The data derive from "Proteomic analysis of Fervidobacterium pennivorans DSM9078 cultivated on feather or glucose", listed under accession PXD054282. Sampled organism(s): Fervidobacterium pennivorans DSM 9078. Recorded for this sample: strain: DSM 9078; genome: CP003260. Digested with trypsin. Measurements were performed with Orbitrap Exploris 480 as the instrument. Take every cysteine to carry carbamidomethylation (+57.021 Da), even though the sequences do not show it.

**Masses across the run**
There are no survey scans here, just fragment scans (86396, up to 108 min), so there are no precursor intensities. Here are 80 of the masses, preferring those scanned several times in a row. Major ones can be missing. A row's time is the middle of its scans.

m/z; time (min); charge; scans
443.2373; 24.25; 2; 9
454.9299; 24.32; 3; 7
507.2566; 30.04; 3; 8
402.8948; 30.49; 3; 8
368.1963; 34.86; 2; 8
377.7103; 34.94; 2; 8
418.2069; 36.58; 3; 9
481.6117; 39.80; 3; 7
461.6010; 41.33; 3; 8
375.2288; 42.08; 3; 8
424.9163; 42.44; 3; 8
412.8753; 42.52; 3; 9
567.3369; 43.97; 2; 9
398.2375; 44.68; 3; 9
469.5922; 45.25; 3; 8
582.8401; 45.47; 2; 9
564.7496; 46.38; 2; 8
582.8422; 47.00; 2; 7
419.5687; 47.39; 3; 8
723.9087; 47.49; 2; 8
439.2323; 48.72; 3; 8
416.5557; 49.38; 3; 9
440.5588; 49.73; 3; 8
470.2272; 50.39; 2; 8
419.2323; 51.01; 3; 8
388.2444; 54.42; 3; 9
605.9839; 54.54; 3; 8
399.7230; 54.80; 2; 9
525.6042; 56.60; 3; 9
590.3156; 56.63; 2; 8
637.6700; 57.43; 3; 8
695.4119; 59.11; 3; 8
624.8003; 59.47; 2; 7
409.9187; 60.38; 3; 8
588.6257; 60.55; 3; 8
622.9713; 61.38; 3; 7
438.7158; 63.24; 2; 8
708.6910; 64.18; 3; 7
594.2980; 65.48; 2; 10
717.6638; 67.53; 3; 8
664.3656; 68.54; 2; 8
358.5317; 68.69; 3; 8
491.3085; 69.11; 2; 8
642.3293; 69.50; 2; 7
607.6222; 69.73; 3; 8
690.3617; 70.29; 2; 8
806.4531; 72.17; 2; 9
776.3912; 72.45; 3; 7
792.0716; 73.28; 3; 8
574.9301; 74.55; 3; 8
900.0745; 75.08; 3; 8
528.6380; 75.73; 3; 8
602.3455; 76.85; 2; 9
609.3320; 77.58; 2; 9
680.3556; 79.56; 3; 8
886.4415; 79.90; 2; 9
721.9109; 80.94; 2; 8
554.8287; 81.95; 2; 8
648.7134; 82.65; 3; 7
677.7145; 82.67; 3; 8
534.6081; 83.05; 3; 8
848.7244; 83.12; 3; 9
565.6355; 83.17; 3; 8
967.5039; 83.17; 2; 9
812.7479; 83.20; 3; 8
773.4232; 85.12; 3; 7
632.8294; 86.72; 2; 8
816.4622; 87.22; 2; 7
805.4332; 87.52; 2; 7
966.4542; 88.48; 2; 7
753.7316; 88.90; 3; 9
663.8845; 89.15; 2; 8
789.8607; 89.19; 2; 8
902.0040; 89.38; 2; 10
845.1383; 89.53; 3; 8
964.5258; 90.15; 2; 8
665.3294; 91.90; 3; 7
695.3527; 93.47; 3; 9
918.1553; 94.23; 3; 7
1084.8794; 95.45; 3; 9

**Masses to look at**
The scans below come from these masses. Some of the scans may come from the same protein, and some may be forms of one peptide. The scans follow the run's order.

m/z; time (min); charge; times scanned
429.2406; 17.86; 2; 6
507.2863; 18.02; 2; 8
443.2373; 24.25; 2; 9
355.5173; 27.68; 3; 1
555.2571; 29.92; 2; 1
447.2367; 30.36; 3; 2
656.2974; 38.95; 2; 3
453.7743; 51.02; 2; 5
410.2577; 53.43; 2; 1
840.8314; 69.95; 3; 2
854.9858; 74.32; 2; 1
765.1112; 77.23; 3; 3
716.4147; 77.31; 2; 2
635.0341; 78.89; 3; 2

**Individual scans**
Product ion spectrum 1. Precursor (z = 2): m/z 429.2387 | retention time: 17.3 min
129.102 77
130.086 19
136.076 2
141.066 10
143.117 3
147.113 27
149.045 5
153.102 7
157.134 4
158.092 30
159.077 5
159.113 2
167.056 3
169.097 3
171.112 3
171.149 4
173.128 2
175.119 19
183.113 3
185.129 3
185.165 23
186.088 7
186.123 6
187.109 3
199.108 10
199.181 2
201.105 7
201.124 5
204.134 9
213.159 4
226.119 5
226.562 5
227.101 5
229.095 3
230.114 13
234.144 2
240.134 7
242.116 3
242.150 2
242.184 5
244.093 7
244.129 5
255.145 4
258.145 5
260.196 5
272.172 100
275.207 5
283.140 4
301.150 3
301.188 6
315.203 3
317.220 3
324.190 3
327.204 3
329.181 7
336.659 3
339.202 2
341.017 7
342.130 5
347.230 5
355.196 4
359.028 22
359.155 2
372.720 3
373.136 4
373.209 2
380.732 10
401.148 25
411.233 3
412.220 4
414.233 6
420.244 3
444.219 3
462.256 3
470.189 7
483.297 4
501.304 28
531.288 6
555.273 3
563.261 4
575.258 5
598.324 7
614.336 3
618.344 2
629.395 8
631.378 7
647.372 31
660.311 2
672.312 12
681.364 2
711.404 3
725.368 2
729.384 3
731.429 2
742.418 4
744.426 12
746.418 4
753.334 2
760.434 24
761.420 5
Leading candidate: PEDQLKK (90%)
From: Fructose-1,6-bisphosphate aldolase, class II (Ferpe_0489, H9UAT4)
Matched peaks:
y1-H2O: 129.102
y1-NH3: 130.086
y1: 147.113
a2: 199.108
b2: 227.101
y2: 275.207
b3: 342.130
b4: 470.189
y5: 631.378

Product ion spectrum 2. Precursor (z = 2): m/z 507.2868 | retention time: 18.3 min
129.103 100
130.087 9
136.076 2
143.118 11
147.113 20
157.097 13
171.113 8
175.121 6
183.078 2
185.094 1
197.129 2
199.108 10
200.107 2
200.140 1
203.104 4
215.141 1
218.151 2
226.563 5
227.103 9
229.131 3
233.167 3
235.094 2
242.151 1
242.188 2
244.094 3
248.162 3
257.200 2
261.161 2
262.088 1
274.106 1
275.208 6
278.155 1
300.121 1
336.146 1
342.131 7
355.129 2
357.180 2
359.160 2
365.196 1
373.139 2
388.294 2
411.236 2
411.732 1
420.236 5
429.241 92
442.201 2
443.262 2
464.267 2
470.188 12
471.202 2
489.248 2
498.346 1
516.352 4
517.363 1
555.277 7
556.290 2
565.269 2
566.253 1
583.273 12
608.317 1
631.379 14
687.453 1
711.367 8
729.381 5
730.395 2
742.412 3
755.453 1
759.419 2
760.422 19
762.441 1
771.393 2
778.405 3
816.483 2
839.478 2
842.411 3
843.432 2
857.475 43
Against scan 1, the neutral mass is about 156.10 Da heavier. The peaks in common include scan 1's y1, y2 and y5.
Leading candidate: GVPEDQLKK (99%)
From: Fructose-1,6-bisphosphate aldolase, class II (Ferpe_0489, H9UAT4)
Matched peaks:
a2: 129.103
y1-NH3: 130.087
y1: 147.113
b2: 157.097
int(VP): 197.129
int(PE-CO): 199.108
int(PE): 227.103
int(QL): 242.151
int(LK): 242.188
int(DQ): 244.094
y2-H2O: 257.200
y2: 275.208
int(PED): 342.131
int(DQL): 357.180
int(EDQ): 373.139
y3: 388.294
y7-H2O^2: 420.236
y7^2: 429.241
int(PEDQ): 470.188
y4: 516.352
int(PEDQL): 583.273
y5: 631.379
int(PEDQLK): 711.367
y6-H2O: 742.412
y6: 760.422
y7: 857.475

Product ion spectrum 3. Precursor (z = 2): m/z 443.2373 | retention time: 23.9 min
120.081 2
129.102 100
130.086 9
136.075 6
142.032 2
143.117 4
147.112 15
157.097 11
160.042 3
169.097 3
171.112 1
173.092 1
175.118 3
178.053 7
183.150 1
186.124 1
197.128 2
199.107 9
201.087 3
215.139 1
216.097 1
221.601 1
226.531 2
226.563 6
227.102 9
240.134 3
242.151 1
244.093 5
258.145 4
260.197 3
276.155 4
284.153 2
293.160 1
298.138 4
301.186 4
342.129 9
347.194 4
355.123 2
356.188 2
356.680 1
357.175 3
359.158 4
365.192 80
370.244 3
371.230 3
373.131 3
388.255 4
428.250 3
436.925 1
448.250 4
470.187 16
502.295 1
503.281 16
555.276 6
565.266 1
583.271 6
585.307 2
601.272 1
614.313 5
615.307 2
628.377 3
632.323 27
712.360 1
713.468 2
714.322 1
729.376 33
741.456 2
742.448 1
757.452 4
Compared with scan 2, the neutral mass is about 128.10 Da lighter. The peaks in common include scan 2's b2 and y1. Shifted by that mass: that scan's y3 to 260.197 (y2 here), y4 to 388.255 (y3 here), y5 to 503.281 (y4 here), y6 to 632.323 (y5 here), y7 to 729.376 (y6 here).
Leading candidate: GVPEDQLK (99%)
From: Fructose-1,6-bisphosphate aldolase, class II (Ferpe_0489, H9UAT4)
Matched peaks:
a2: 129.102
y1-NH3: 130.086
y1: 147.112
b2: 157.097
int(VP): 197.128
int(PE-CO): 199.107
int(DQ-CO): 216.097
int(PE): 227.102
int(QL): 242.151
int(DQ): 244.093
y2: 260.197
int(PED): 342.129
int(EDQ-H2O): 355.123
y6-H2O^2: 356.188
y6-NH3^2: 356.680
int(DQL): 357.175
y6^2: 365.192
y3-H2O: 370.244
y3-NH3: 371.230
int(EDQ): 373.131
y3: 388.255
int(PEDQ): 470.187
y4: 503.281
int(PEDQL): 583.271
y5-H2O: 614.313
y5: 632.323
y6: 729.376

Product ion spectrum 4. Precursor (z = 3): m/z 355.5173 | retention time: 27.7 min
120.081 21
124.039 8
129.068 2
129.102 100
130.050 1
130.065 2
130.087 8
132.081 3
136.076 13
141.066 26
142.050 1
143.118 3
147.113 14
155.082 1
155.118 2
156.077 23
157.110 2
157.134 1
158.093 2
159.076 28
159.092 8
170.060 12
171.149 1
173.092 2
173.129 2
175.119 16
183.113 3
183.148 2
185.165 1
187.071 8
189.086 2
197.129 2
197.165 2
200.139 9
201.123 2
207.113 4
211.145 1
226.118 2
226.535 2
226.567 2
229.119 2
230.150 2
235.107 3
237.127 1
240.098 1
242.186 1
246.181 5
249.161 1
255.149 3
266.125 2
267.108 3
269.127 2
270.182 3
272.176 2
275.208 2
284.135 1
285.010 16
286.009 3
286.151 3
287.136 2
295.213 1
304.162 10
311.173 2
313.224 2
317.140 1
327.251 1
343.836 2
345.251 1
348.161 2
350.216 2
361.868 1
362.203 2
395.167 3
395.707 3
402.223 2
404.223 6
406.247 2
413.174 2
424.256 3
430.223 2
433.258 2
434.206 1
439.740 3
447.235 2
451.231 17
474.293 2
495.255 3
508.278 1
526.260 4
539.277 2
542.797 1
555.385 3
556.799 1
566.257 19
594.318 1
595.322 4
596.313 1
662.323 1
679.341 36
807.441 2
Leading candidate: GEAKLDFER (99%)
From: Fructose-1,6-bisphosphate aldolase, class II (Ferpe_0489, H9UAT4)
Matched peaks:
imm. F: 120.081
y1-H2O: 157.110
y1-NH3: 158.093
a2: 159.076
y1: 175.119
b2: 187.071
y3^2: 226.118
b3-H2O: 240.098
y2-H2O: 286.151
y2-NH3: 287.136
y2: 304.162
int(AKL): 313.224
y6-NH3^2: 395.707
y6^2: 404.223
y3-NH3: 434.206
y7^2: 439.740
y3: 451.231
y8-H2O^2: 495.255
y4: 566.257
y5: 679.341
y6: 807.441

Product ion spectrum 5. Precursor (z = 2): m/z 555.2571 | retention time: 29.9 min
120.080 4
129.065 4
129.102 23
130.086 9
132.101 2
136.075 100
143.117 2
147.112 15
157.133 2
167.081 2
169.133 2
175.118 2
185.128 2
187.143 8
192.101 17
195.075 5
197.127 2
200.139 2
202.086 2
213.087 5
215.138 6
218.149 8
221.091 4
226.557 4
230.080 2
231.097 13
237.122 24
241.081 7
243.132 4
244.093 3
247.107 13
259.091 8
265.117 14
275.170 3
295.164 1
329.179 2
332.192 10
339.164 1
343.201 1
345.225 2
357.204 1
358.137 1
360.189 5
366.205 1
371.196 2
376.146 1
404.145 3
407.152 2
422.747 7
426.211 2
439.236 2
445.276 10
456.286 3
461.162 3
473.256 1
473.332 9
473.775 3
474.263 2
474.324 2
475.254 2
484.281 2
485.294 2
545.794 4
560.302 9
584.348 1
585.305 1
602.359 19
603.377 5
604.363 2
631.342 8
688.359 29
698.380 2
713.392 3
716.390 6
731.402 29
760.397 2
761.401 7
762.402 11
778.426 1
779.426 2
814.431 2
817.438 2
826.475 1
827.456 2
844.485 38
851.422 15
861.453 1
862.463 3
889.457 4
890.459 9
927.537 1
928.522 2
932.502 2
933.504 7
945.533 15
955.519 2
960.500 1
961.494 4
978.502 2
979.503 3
Leading candidate: EEYGADLGGAK (99%)
From: Fructose-1,6-bisphosphate aldolase, class II (Ferpe_0489, H9UAT4)
Matched peaks:
y1-H2O: 129.102
y1-NH3: 130.086
imm. Y: 136.075
y1: 147.112
y2-H2O: 200.139
y2: 218.149
a2: 231.097
b2-H2O: 241.081
int(GAD): 244.093
b2: 259.091
y3: 275.170
y4: 332.192
b3-H2O: 404.145
int(YGAD): 407.152
y9^2: 426.211
y5: 445.276
b4-H2O: 461.162
y6: 560.302
y7: 631.342
y8: 688.359
y9: 851.422

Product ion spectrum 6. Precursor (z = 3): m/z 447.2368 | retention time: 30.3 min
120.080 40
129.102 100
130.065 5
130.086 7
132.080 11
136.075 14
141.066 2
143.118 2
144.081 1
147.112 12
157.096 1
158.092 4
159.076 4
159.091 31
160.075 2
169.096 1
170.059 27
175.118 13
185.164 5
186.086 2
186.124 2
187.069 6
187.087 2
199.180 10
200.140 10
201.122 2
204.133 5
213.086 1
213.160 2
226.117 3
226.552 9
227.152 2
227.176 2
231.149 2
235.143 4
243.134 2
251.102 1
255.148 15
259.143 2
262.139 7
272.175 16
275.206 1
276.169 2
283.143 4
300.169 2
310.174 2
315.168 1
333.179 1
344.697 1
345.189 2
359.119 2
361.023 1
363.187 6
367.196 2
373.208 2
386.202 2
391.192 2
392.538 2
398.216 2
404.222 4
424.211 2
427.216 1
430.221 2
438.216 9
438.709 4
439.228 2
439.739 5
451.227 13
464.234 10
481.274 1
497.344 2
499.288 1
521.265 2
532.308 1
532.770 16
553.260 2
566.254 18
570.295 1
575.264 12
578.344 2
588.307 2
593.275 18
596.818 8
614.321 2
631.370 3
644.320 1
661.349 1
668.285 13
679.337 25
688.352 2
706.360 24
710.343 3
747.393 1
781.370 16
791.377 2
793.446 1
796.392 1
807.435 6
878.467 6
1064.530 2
Against scan 4, the neutral mass is about 275.16 Da heavier. The peaks in common include that scan's y1, y3, y3^2, y4, y5, y6, y6^2 and y7^2.
Leading candidate: FKGEAKLDFER (99%)
From: Fructose-1,6-bisphosphate aldolase, class II (Ferpe_0489, H9UAT4)
Matched peaks:
imm. F: 120.080
y1-NH3: 158.092
y1: 175.118
y3^2: 226.117
b2-NH3: 259.143
b2: 276.169
int(KGEA): 386.202
y10^3: 398.216
y6^2: 404.222
y7^2: 439.739
y3: 451.227
y9^2: 532.770
y4: 566.254
y10-NH3^2: 588.307
y10^2: 596.818
y5: 679.337
y6: 807.435
y7: 878.467
y9: 1064.530
Probably mixed in: WLETTDK/2 at m/z 446.72, with y1 147.112, y2 262.139, b2 300.169, y3 363.187, y4 464.234, y5 593.275, y6 706.360

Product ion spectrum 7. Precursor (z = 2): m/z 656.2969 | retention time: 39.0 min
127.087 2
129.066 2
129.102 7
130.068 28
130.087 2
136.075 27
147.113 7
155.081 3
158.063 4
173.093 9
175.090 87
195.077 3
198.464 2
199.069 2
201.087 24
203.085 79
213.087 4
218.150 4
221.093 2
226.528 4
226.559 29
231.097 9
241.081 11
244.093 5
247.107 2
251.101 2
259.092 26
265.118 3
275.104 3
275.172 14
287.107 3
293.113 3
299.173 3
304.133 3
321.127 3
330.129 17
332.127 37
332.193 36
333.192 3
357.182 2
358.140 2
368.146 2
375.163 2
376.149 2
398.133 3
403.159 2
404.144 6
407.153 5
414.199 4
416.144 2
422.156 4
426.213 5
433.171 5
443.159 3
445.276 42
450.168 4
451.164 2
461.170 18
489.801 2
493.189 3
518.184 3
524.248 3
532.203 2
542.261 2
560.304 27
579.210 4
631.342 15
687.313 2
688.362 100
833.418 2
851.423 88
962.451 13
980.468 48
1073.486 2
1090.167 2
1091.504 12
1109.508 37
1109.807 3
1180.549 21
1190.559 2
Relative to scan 5, the neutral mass is about 202.08 Da heavier. Recurring here: that scan's y3, y4, y5, y6, y7, y8, y9 and y9^2. Shifted by that mass: that scan's b2 to 461.170 (b4 here).
Leading candidate: MAEEYGADLGGAK (99%)
From: Fructose-1,6-bisphosphate aldolase, class II (Ferpe_0489, H9UAT4)
Matched peaks:
int(GA): 129.066
y1-H2O: 129.102
y1-NH3: 130.087
imm. Y: 136.075
y1: 147.113
int(AE-CO): 173.093
a2: 175.090
int(AE): 201.087
b2: 203.085
y2: 218.150
int(YG): 221.093
int(EE-CO): 231.097
int(EE-H2O): 241.081
int(GAD): 244.093
int(EE): 259.092
int(EY-CO): 265.118
int(EY-H2O): 275.104
y3: 275.172
int(EY): 293.113
int(LGGA): 299.173
a3: 304.133
int(AEE): 330.129
b3: 332.127
y4: 332.193
int(EEY-H2O): 404.144
int(YGAD): 407.153
int(EEY): 422.156
y9^2: 426.213
b4-H2O: 443.159
y5: 445.276
b4: 461.170
int(AEEY): 493.189
y6: 560.304
y7: 631.342
y8: 688.362
y9-H2O: 833.418
y9: 851.423
y10-H2O: 962.451
y10: 980.468
y11-H2O: 1091.504
y11: 1109.508
y12: 1180.549

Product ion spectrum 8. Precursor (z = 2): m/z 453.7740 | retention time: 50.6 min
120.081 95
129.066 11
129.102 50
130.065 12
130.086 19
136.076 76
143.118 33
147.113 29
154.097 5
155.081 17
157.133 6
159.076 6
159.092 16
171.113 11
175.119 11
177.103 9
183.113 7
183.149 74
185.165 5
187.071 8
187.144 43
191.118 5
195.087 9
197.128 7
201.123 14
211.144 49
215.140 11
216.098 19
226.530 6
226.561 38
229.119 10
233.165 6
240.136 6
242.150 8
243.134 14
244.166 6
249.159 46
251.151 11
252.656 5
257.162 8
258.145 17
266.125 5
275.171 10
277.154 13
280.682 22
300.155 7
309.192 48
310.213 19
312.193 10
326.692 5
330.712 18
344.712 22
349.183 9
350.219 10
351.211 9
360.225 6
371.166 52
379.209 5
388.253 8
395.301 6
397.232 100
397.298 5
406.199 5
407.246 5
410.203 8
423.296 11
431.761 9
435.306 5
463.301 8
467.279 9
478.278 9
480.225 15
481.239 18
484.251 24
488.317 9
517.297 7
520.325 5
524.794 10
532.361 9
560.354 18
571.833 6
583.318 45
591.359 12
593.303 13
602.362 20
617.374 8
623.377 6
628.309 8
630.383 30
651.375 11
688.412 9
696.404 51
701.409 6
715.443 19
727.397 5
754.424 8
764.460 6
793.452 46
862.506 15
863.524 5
Leading candidate: IPLVLHGAS (99%)
From: Fructose-1,6-bisphosphate aldolase, class II (Ferpe_0489, H9UAT4)
Matched peaks:
y2-H2O: 159.076
a2: 183.149
b2: 211.144
y3-H2O: 216.098
int(HGA): 266.125
int(PLV): 310.213
int(VLH): 350.219
y4: 371.166
int(LHGA): 379.209
a4: 395.301
y8^2: 397.232
b4: 423.296
int(LVLH): 463.301
y5: 484.251
int(PLVLH): 560.354
y6: 583.318
int(PLVLHG): 617.374
y7: 696.404
y8: 793.452

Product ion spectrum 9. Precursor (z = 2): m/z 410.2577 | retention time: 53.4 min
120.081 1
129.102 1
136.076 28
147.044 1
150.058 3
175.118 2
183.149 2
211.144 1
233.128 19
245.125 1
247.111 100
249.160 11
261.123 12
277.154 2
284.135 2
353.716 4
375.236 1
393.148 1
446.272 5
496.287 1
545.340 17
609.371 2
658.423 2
Compared with scan 8, the neutral mass is about 87.03 Da lighter. The peaks in common include scan 8's b2. Moved by the same mass, divided by the ion's charge: that scan's y4 to 284.135 (y3 here), y6 to 496.287 (y5 here), y7 to 609.371 (y6 here), y8^2 to 353.716 (y7^2 here).
Leading candidate: IPLVLHGA (85%)
From: Fructose-1,6-bisphosphate aldolase, class II (Ferpe_0489, H9UAT4)
Matched peaks:
a2: 183.149
b2: 211.144
y3: 284.135
y7^2: 353.716
y5: 496.287
y6: 609.371

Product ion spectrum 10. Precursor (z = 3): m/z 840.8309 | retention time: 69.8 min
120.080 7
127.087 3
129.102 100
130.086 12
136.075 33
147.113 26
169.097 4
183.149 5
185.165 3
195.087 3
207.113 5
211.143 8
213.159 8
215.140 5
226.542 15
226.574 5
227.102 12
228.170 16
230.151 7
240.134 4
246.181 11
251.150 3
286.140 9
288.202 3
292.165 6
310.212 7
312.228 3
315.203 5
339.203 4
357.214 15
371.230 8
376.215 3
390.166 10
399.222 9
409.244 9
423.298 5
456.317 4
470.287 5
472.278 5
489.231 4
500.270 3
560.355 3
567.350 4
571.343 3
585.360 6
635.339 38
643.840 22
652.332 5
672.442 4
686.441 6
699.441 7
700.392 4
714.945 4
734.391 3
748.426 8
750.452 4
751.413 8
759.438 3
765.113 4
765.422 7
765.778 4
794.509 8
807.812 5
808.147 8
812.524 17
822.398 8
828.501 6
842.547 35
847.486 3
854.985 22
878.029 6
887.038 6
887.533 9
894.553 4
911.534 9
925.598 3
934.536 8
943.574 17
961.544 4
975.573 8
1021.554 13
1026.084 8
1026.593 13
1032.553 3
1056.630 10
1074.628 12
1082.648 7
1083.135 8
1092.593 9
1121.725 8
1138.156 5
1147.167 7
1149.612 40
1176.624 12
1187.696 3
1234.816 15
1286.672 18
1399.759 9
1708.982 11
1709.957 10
Leading candidate: VKELTKIPLVLHGASSVLPEYVK (99%)
From: Fructose-1,6-bisphosphate aldolase, class II (Ferpe_0489, H9UAT4)
Matched peaks:
y1-H2O: 129.102
y1-NH3: 130.086
imm. Y: 136.075
y1: 147.113
int(LV-CO): 185.165
int(HG): 195.087
b2-NH3: 211.143
int(LV): 213.159
int(LT): 215.140
int(PE): 227.102
b2: 228.170
int(TK): 230.151
y2: 246.181
int(LH): 251.150
int(PLV): 310.212
b3-H2O: 339.203
b3: 357.214
int(KEL): 371.230
int(PEY): 390.166
y3: 409.244
int(IPLV): 423.298
int(LTKI): 456.317
int(KELT): 472.278
int(PEYV): 489.231
int(PLVLH): 560.355
b5: 571.343
y5: 635.339
y12^2: 643.840
b12^2: 686.441
b6: 699.441
y13^2: 700.392
b13^2: 714.945
y6: 748.426
y21^3: 765.113
b7-H2O: 794.509
y22^3: 807.812
y22^3 13C: 808.147
b7: 812.524
b16-H2O^2: 828.501
y7: 847.486
y16^2: 854.985
b17-H2O^2: 878.029
b17^2: 887.038
b17^2 13C: 887.533
y17^2: 911.534
y8: 934.536
b18^2: 943.574
y18^2: 975.573
y9: 1021.554
y19^2: 1026.084
y19^2 13C: 1026.593
b20^2: 1056.630
y20^2: 1082.648
y10: 1092.593
b10: 1121.725
b21^2: 1138.156
y21^2: 1147.167
y11: 1149.612
b22^2: 1187.696
b11: 1234.816
y12: 1286.672
y13: 1399.759
y16: 1708.982

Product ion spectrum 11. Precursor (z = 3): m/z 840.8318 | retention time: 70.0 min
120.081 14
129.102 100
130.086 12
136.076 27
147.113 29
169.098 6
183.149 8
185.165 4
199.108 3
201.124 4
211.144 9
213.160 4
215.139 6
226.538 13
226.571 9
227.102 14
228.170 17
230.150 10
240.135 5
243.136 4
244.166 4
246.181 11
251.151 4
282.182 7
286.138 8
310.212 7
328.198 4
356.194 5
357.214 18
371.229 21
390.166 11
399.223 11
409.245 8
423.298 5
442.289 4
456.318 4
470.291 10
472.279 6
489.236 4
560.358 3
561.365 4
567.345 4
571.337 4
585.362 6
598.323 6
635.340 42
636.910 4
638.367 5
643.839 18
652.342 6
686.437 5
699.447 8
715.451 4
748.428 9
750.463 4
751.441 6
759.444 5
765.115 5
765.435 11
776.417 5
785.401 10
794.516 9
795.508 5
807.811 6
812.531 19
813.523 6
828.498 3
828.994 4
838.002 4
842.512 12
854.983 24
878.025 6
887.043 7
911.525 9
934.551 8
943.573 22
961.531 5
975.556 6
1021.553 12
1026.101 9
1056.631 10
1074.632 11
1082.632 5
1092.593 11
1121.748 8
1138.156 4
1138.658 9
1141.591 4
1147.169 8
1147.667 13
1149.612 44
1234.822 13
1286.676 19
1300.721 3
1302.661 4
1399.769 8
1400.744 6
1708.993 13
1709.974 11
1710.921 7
Same precursor as scan 10 and at about the same time. Recurring here: that scan's y16^2, y17^2, y18^2, y19^2, y20^2, y21^2, y21^3 and y22^3.
Leading candidate: VKELTKIPLVLHGASSVLPEYVK (99%)
From: Fructose-1,6-bisphosphate aldolase, class II (Ferpe_0489, H9UAT4)
Matched peaks:
y1-H2O: 129.102
y1-NH3: 130.086
imm. Y: 136.076
y1: 147.113
int(LV-CO): 185.165
int(PE-CO): 199.108
b2-NH3: 211.144
int(LV): 213.160
int(LT): 215.139
int(PE): 227.102
b2: 228.170
int(TK): 230.150
int(EL): 243.136
y2: 246.181
int(LH): 251.151
int(PLV): 310.212
b3: 357.214
int(KEL): 371.229
int(PEY): 390.166
y3: 409.245
int(IPLV): 423.298
int(LTKI): 456.318
b4: 470.291
int(KELT): 472.279
int(PEYV): 489.236
int(PLVLH): 560.358
b10^2: 561.365
b5: 571.337
y5: 635.340
y12^2: 643.839
b12^2: 686.437
b6: 699.447
y6: 748.428
b14^2: 750.463
y21^3: 765.115
b7-H2O: 794.516
b7-NH3: 795.508
y22^3: 807.811
b7: 812.531
b16-H2O^2: 828.498
b16-NH3^2: 828.994
y16^2: 854.983
b17-H2O^2: 878.025
b17^2: 887.043
y17^2: 911.525
b18^2: 943.573
y18^2: 975.556
y9: 1021.553
y19^2: 1026.101
b20^2: 1056.631
y20^2: 1082.632
y10: 1092.593
b10: 1121.748
b21^2: 1138.156
y21-NH3^2: 1138.658
y21^2: 1147.169
y21^2 13C: 1147.667
y11: 1149.612
b11: 1234.822
y12: 1286.676
y13: 1399.769
y16: 1708.993

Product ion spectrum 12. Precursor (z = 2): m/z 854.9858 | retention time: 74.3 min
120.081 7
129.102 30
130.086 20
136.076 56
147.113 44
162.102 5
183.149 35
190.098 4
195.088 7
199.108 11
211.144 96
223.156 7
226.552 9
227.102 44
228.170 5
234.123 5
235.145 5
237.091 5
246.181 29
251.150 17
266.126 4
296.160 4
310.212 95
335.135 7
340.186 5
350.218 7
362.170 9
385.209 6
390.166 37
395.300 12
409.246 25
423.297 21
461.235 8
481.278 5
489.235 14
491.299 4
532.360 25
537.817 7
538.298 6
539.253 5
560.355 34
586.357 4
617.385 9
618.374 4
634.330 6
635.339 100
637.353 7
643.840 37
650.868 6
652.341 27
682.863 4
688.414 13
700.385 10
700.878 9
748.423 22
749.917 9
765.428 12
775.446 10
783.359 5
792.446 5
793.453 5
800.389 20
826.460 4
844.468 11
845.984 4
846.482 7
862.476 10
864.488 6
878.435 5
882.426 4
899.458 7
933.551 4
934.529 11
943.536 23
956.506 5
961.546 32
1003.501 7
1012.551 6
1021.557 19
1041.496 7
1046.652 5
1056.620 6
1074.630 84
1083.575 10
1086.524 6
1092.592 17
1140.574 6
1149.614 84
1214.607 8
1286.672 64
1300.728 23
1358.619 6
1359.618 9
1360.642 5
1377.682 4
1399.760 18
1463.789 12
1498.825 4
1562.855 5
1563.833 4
Against scan 10, the neutral mass is about 811.51 Da lighter. Recurring here: that scan's y8, y9, y10, y11, y12, y12^2, y13 and y13^2. Moved by the same mass, divided by the ion's charge: scan 10's b10 to 310.212 (b3 here), b11 to 423.297 (b4 here), b17^2 to 481.278 (b10^2 here), b18^2 to 537.817 (b11^2 here), b20^2 to 650.868 (b13^2 here).
Leading candidate: PLVLHGASSVLPEYVK (99%)
From: Fructose-1,6-bisphosphate aldolase, class II (Ferpe_0489, H9UAT4)
Matched peaks:
y1-H2O: 129.102
y1-NH3: 130.086
imm. Y: 136.076
y1: 147.113
a2: 183.149
int(HG): 195.088
int(PE-CO): 199.108
b2: 211.144
int(LH-CO): 223.156
int(PE): 227.102
y2-H2O: 228.170
y2: 246.181
int(LH): 251.150
int(HGA): 266.126
b3: 310.212
int(LPE): 340.186
int(VLH): 350.218
int(PEY): 390.166
a4: 395.300
y3: 409.246
b4: 423.297
b10^2: 481.278
int(PEYV): 489.235
a5: 532.360
b11^2: 537.817
b5: 560.355
y5: 635.339
y12^2: 643.840
b13^2: 650.868
b7: 688.414
y13^2: 700.385
y6: 748.423
y14^2: 749.917
b8: 775.446
b9-H2O: 844.468
parent-H2O^2: 845.984
parent-H2O^2 13C: 846.482
b9: 862.476
a10: 933.551
y8: 934.529
b10-H2O: 943.536
b10: 961.546
y9: 1021.557
b11-H2O: 1056.620
b11: 1074.630
y10: 1092.592
y11: 1149.614
y12: 1286.672
b13: 1300.728
y13: 1399.760
b14: 1463.789
y14: 1498.825
b15: 1562.855

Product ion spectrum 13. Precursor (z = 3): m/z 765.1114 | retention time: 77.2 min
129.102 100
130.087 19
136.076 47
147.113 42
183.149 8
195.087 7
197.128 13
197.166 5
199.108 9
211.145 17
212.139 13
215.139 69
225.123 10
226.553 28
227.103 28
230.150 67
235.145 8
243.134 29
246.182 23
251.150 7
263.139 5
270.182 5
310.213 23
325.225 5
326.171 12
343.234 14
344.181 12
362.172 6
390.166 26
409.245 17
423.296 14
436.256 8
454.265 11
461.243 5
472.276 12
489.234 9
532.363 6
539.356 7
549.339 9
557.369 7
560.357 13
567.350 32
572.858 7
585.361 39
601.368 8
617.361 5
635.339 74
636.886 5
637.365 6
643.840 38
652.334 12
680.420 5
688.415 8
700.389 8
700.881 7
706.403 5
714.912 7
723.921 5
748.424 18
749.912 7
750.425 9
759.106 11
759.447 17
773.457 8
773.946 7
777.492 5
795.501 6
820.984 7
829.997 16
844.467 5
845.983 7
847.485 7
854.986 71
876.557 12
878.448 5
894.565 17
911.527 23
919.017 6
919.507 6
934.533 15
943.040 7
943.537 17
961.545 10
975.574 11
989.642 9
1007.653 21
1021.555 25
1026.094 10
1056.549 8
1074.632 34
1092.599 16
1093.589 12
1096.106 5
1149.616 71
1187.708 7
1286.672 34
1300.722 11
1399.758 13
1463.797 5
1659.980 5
Against scan 10, the neutral mass is about 227.16 Da lighter. Shared peaks include that scan's y12, y12^2, y13, y13^2, y16^2, y17^2, y18^2 and y19^2. Moved by the same mass: that scan's b5 to 344.181 (b3 here), b6 to 472.276 (b4 here), b7 to 585.361 (b5 here), b10 to 894.565 (b8 here), b11 to 1007.653 (b9 here).
Leading candidate: ELTKIPLVLHGASSVLPEYVK (99%)
From: Fructose-1,6-bisphosphate aldolase, class II (Ferpe_0489, H9UAT4)
Matched peaks:
y1-H2O: 129.102
y1-NH3: 130.087
imm. Y: 136.076
y1: 147.113
int(IP-CO): 183.149
int(HG): 195.087
int(PE-CO): 199.108
int(IP): 211.145
int(TK-H2O): 212.139
a2: 215.139
b2-H2O: 225.123
int(PE): 227.103
int(TK): 230.150
int(YV-CO): 235.145
b2: 243.134
y2: 246.182
int(LH): 251.150
int(YV): 263.139
int(PLV): 310.213
int(LTK-H2O): 325.225
b3-H2O: 326.171
int(LTK): 343.234
b3: 344.181
int(PEY): 390.166
y3: 409.245
int(IPLV): 423.296
b4-H2O: 454.265
b4: 472.276
int(PEYV): 489.234
a5: 557.369
int(PLVLH): 560.357
b5-H2O: 567.350
b10^2: 572.858
b5: 585.361
b11^2: 601.368
y5: 635.339
b12^2: 636.886
y12^2: 643.840
y13^2: 700.389
b14-H2O^2: 714.912
b14^2: 723.921
y6: 748.424
y14^2: 749.912
parent-H2O^3: 759.106
parent-H2O^3 13C: 759.447
b15^2: 773.457
b7-H2O: 777.492
b7: 795.501
b16-H2O^2: 820.984
b16^2: 829.997
y16-H2O^2: 845.983
y7: 847.485
y16^2: 854.986
b8-H2O: 876.557
b8: 894.565
y17^2: 911.527
y8: 934.533
b18^2: 943.040
y18^2: 975.574
b9-H2O: 989.642
b9: 1007.653
y9: 1021.555
y19^2: 1026.094
y10: 1092.599
y11: 1149.616
y12: 1286.672
y13: 1399.758

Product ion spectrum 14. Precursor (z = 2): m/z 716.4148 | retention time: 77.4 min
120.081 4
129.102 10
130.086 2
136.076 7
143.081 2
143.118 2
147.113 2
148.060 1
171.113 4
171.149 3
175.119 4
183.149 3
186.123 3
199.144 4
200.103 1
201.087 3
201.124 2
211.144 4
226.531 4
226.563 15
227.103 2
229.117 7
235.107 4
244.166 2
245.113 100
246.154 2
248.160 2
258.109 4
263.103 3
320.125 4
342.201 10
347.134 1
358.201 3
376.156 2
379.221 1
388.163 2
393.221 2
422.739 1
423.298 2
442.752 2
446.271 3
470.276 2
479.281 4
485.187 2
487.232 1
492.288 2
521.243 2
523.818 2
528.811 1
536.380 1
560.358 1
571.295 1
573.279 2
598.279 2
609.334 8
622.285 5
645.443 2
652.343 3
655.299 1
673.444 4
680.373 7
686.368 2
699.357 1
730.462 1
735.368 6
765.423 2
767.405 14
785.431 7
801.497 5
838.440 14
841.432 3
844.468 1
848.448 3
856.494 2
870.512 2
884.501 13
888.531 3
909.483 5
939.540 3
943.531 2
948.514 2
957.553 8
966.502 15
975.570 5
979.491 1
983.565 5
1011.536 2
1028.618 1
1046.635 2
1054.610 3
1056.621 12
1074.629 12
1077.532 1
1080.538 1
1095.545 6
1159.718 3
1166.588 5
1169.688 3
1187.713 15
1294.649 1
Leading candidate: IPLVLHGASSVLPE (99%)
From: Fructose-1,6-bisphosphate aldolase, class II (Ferpe_0489, H9UAT4)
Matched peaks:
y1: 148.060
a2: 183.149
b2: 211.144
y2-H2O: 227.103
y2: 245.113
y3: 358.201
b4: 423.298
b10-H2O^2: 479.281
b11-H2O^2: 528.811
b5: 536.380
int(PLVLH): 560.358
a6: 645.443
b6: 673.444
b7: 730.462
b8: 801.497
b9-H2O: 870.512
b9: 888.531
b10-H2O: 957.553
b10: 975.570
a11: 1046.635
b11-H2O: 1056.621
b11: 1074.629
a12: 1159.718
b12: 1187.713

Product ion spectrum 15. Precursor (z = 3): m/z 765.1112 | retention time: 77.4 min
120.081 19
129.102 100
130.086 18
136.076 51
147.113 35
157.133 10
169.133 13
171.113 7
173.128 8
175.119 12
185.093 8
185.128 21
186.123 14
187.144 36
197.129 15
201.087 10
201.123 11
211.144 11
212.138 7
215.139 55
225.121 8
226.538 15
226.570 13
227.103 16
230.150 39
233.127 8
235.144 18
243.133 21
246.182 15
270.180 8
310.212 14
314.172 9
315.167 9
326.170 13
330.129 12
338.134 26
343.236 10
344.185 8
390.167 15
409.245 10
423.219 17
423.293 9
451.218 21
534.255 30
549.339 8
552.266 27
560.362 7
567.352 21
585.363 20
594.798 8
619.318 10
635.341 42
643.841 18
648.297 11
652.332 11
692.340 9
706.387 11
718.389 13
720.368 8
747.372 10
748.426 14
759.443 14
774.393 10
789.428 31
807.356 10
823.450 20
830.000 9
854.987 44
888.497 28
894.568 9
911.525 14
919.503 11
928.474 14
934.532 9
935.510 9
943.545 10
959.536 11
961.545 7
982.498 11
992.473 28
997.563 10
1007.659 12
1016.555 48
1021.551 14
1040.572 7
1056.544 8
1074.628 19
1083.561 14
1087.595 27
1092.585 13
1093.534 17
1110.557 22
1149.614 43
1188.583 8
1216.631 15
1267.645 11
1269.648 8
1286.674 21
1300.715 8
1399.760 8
The same precursor as scan 13 and at about the same time. Recurring here: that scan's y9, y10, y11, y12, y12^2, y13, y16^2 and y17^2.
Leading candidate: ELTKIPLVLHGASSVLPEYVK (99%)
From: Fructose-1,6-bisphosphate aldolase, class II (Ferpe_0489, H9UAT4)
Matched peaks:
y1-H2O: 129.102
y1-NH3: 130.086
imm. Y: 136.076
y1: 147.113
a2: 215.139
b2-H2O: 225.121
b2: 243.133
y2: 246.182
int(PLV): 310.212
b3-H2O: 326.170
int(LTK): 343.236
b3: 344.185
int(PEY): 390.167
y3: 409.245
b5-H2O: 567.352
b5: 585.363
y5: 635.341
y12^2: 643.841
y6: 748.426
parent-NH3^3: 759.443
b16^2: 830.000
y16^2: 854.987
b8: 894.568
y17^2: 911.525
y8: 934.532
b9: 1007.659
y9: 1021.551
y10: 1092.585
y11: 1149.614
y12-NH3: 1269.648
y12: 1286.674
y13: 1399.760

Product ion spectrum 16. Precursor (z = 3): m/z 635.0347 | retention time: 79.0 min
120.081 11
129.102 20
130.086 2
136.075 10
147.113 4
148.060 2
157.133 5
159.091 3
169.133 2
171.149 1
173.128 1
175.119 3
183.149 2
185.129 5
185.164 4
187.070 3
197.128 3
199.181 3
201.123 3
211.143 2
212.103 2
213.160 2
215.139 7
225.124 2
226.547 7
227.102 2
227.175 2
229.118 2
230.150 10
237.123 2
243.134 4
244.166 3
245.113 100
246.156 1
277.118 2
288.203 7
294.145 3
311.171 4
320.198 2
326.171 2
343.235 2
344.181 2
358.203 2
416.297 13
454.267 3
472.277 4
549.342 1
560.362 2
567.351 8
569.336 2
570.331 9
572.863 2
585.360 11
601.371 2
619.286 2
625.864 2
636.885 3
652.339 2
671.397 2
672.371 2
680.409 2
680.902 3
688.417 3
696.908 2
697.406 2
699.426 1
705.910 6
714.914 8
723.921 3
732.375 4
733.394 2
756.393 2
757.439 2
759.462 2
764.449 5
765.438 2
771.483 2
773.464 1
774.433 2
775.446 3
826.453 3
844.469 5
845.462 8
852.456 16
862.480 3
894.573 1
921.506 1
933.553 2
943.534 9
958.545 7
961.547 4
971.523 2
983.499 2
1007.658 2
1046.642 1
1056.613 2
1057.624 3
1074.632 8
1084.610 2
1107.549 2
Compared with scan 15, this peptide measures about 390.23 Da lighter. The peaks in common include that scan's b2, b3, b5, b8 and b9. Shifted by that mass: scan 15's y5 to 245.113 (y2 here), y6 to 358.203 (y3 here).
Leading candidate: ELTKIPLVLHGASSVLPE (99%)
From: Fructose-1,6-bisphosphate aldolase, class II (Ferpe_0489, H9UAT4)
Matched peaks:
y1: 148.060
a2: 215.139
b2-H2O: 225.124
y2-H2O: 227.102
b2: 243.134
y2: 245.113
b3-H2O: 326.171
int(LTK): 343.235
b3: 344.181
y3: 358.203
b4-H2O: 454.267
b4: 472.277
b5-H2O: 567.351
b10^2: 572.863
b5: 585.360
b11^2: 601.371
b12^2: 636.885
b13-H2O^2: 671.397
b13^2: 680.409
b14-H2O^2: 714.914
b14^2: 723.921
b15-H2O^2: 764.449
b15^2: 773.464
b8: 894.573
b9: 1007.658

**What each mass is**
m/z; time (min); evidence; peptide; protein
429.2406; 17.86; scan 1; PEDQLKK; Fructose-1,6-bisphosphate aldolase, class II (H9UAT4)
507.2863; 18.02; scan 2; GVPEDQLKK; Fructose-1,6-bisphosphate aldolase, class II (H9UAT4)
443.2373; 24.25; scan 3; GVPEDQLK; Fructose-1,6-bisphosphate aldolase, class II (H9UAT4)
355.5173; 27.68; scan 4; GEAKLDFER; Fructose-1,6-bisphosphate aldolase, class II (H9UAT4)
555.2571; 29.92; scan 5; EEYGADLGGAK; Fructose-1,6-bisphosphate aldolase, class II (H9UAT4)
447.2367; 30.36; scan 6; FKGEAKLDFER; Fructose-1,6-bisphosphate aldolase, class II (H9UAT4)
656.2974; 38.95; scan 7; MAEEYGADLGGAK; Fructose-1,6-bisphosphate aldolase, class II (H9UAT4)
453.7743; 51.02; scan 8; IPLVLHGAS; Fructose-1,6-bisphosphate aldolase, class II (H9UAT4)
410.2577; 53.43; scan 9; IPLVLHGA; Fructose-1,6-bisphosphate aldolase, class II (H9UAT4)
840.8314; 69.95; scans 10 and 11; VKELTKIPLVLHGASSVLPEYVK; Fructose-1,6-bisphosphate aldolase, class II (H9UAT4)
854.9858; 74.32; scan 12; PLVLHGASSVLPEYVK; Fructose-1,6-bisphosphate aldolase, class II (H9UAT4)
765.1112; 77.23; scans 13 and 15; ELTKIPLVLHGASSVLPEYVK; Fructose-1,6-bisphosphate aldolase, class II (H9UAT4)
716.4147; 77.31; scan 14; IPLVLHGASSVLPE; Fructose-1,6-bisphosphate aldolase, class II (H9UAT4)
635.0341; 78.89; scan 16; ELTKIPLVLHGASSVLPE; Fructose-1,6-bisphosphate aldolase, class II (H9UAT4)

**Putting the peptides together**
- Scans 1, 2, 3, 4, 5, 6, 7, 8, 9, 10, 11, 12, 13, 14, 15 and 16: 14 peptides of Fructose-1,6-bisphosphate aldolase, class II (Ferpe_0489, H9UAT4). These scans cover residues 189-199 and 203-247 of its 311 residues.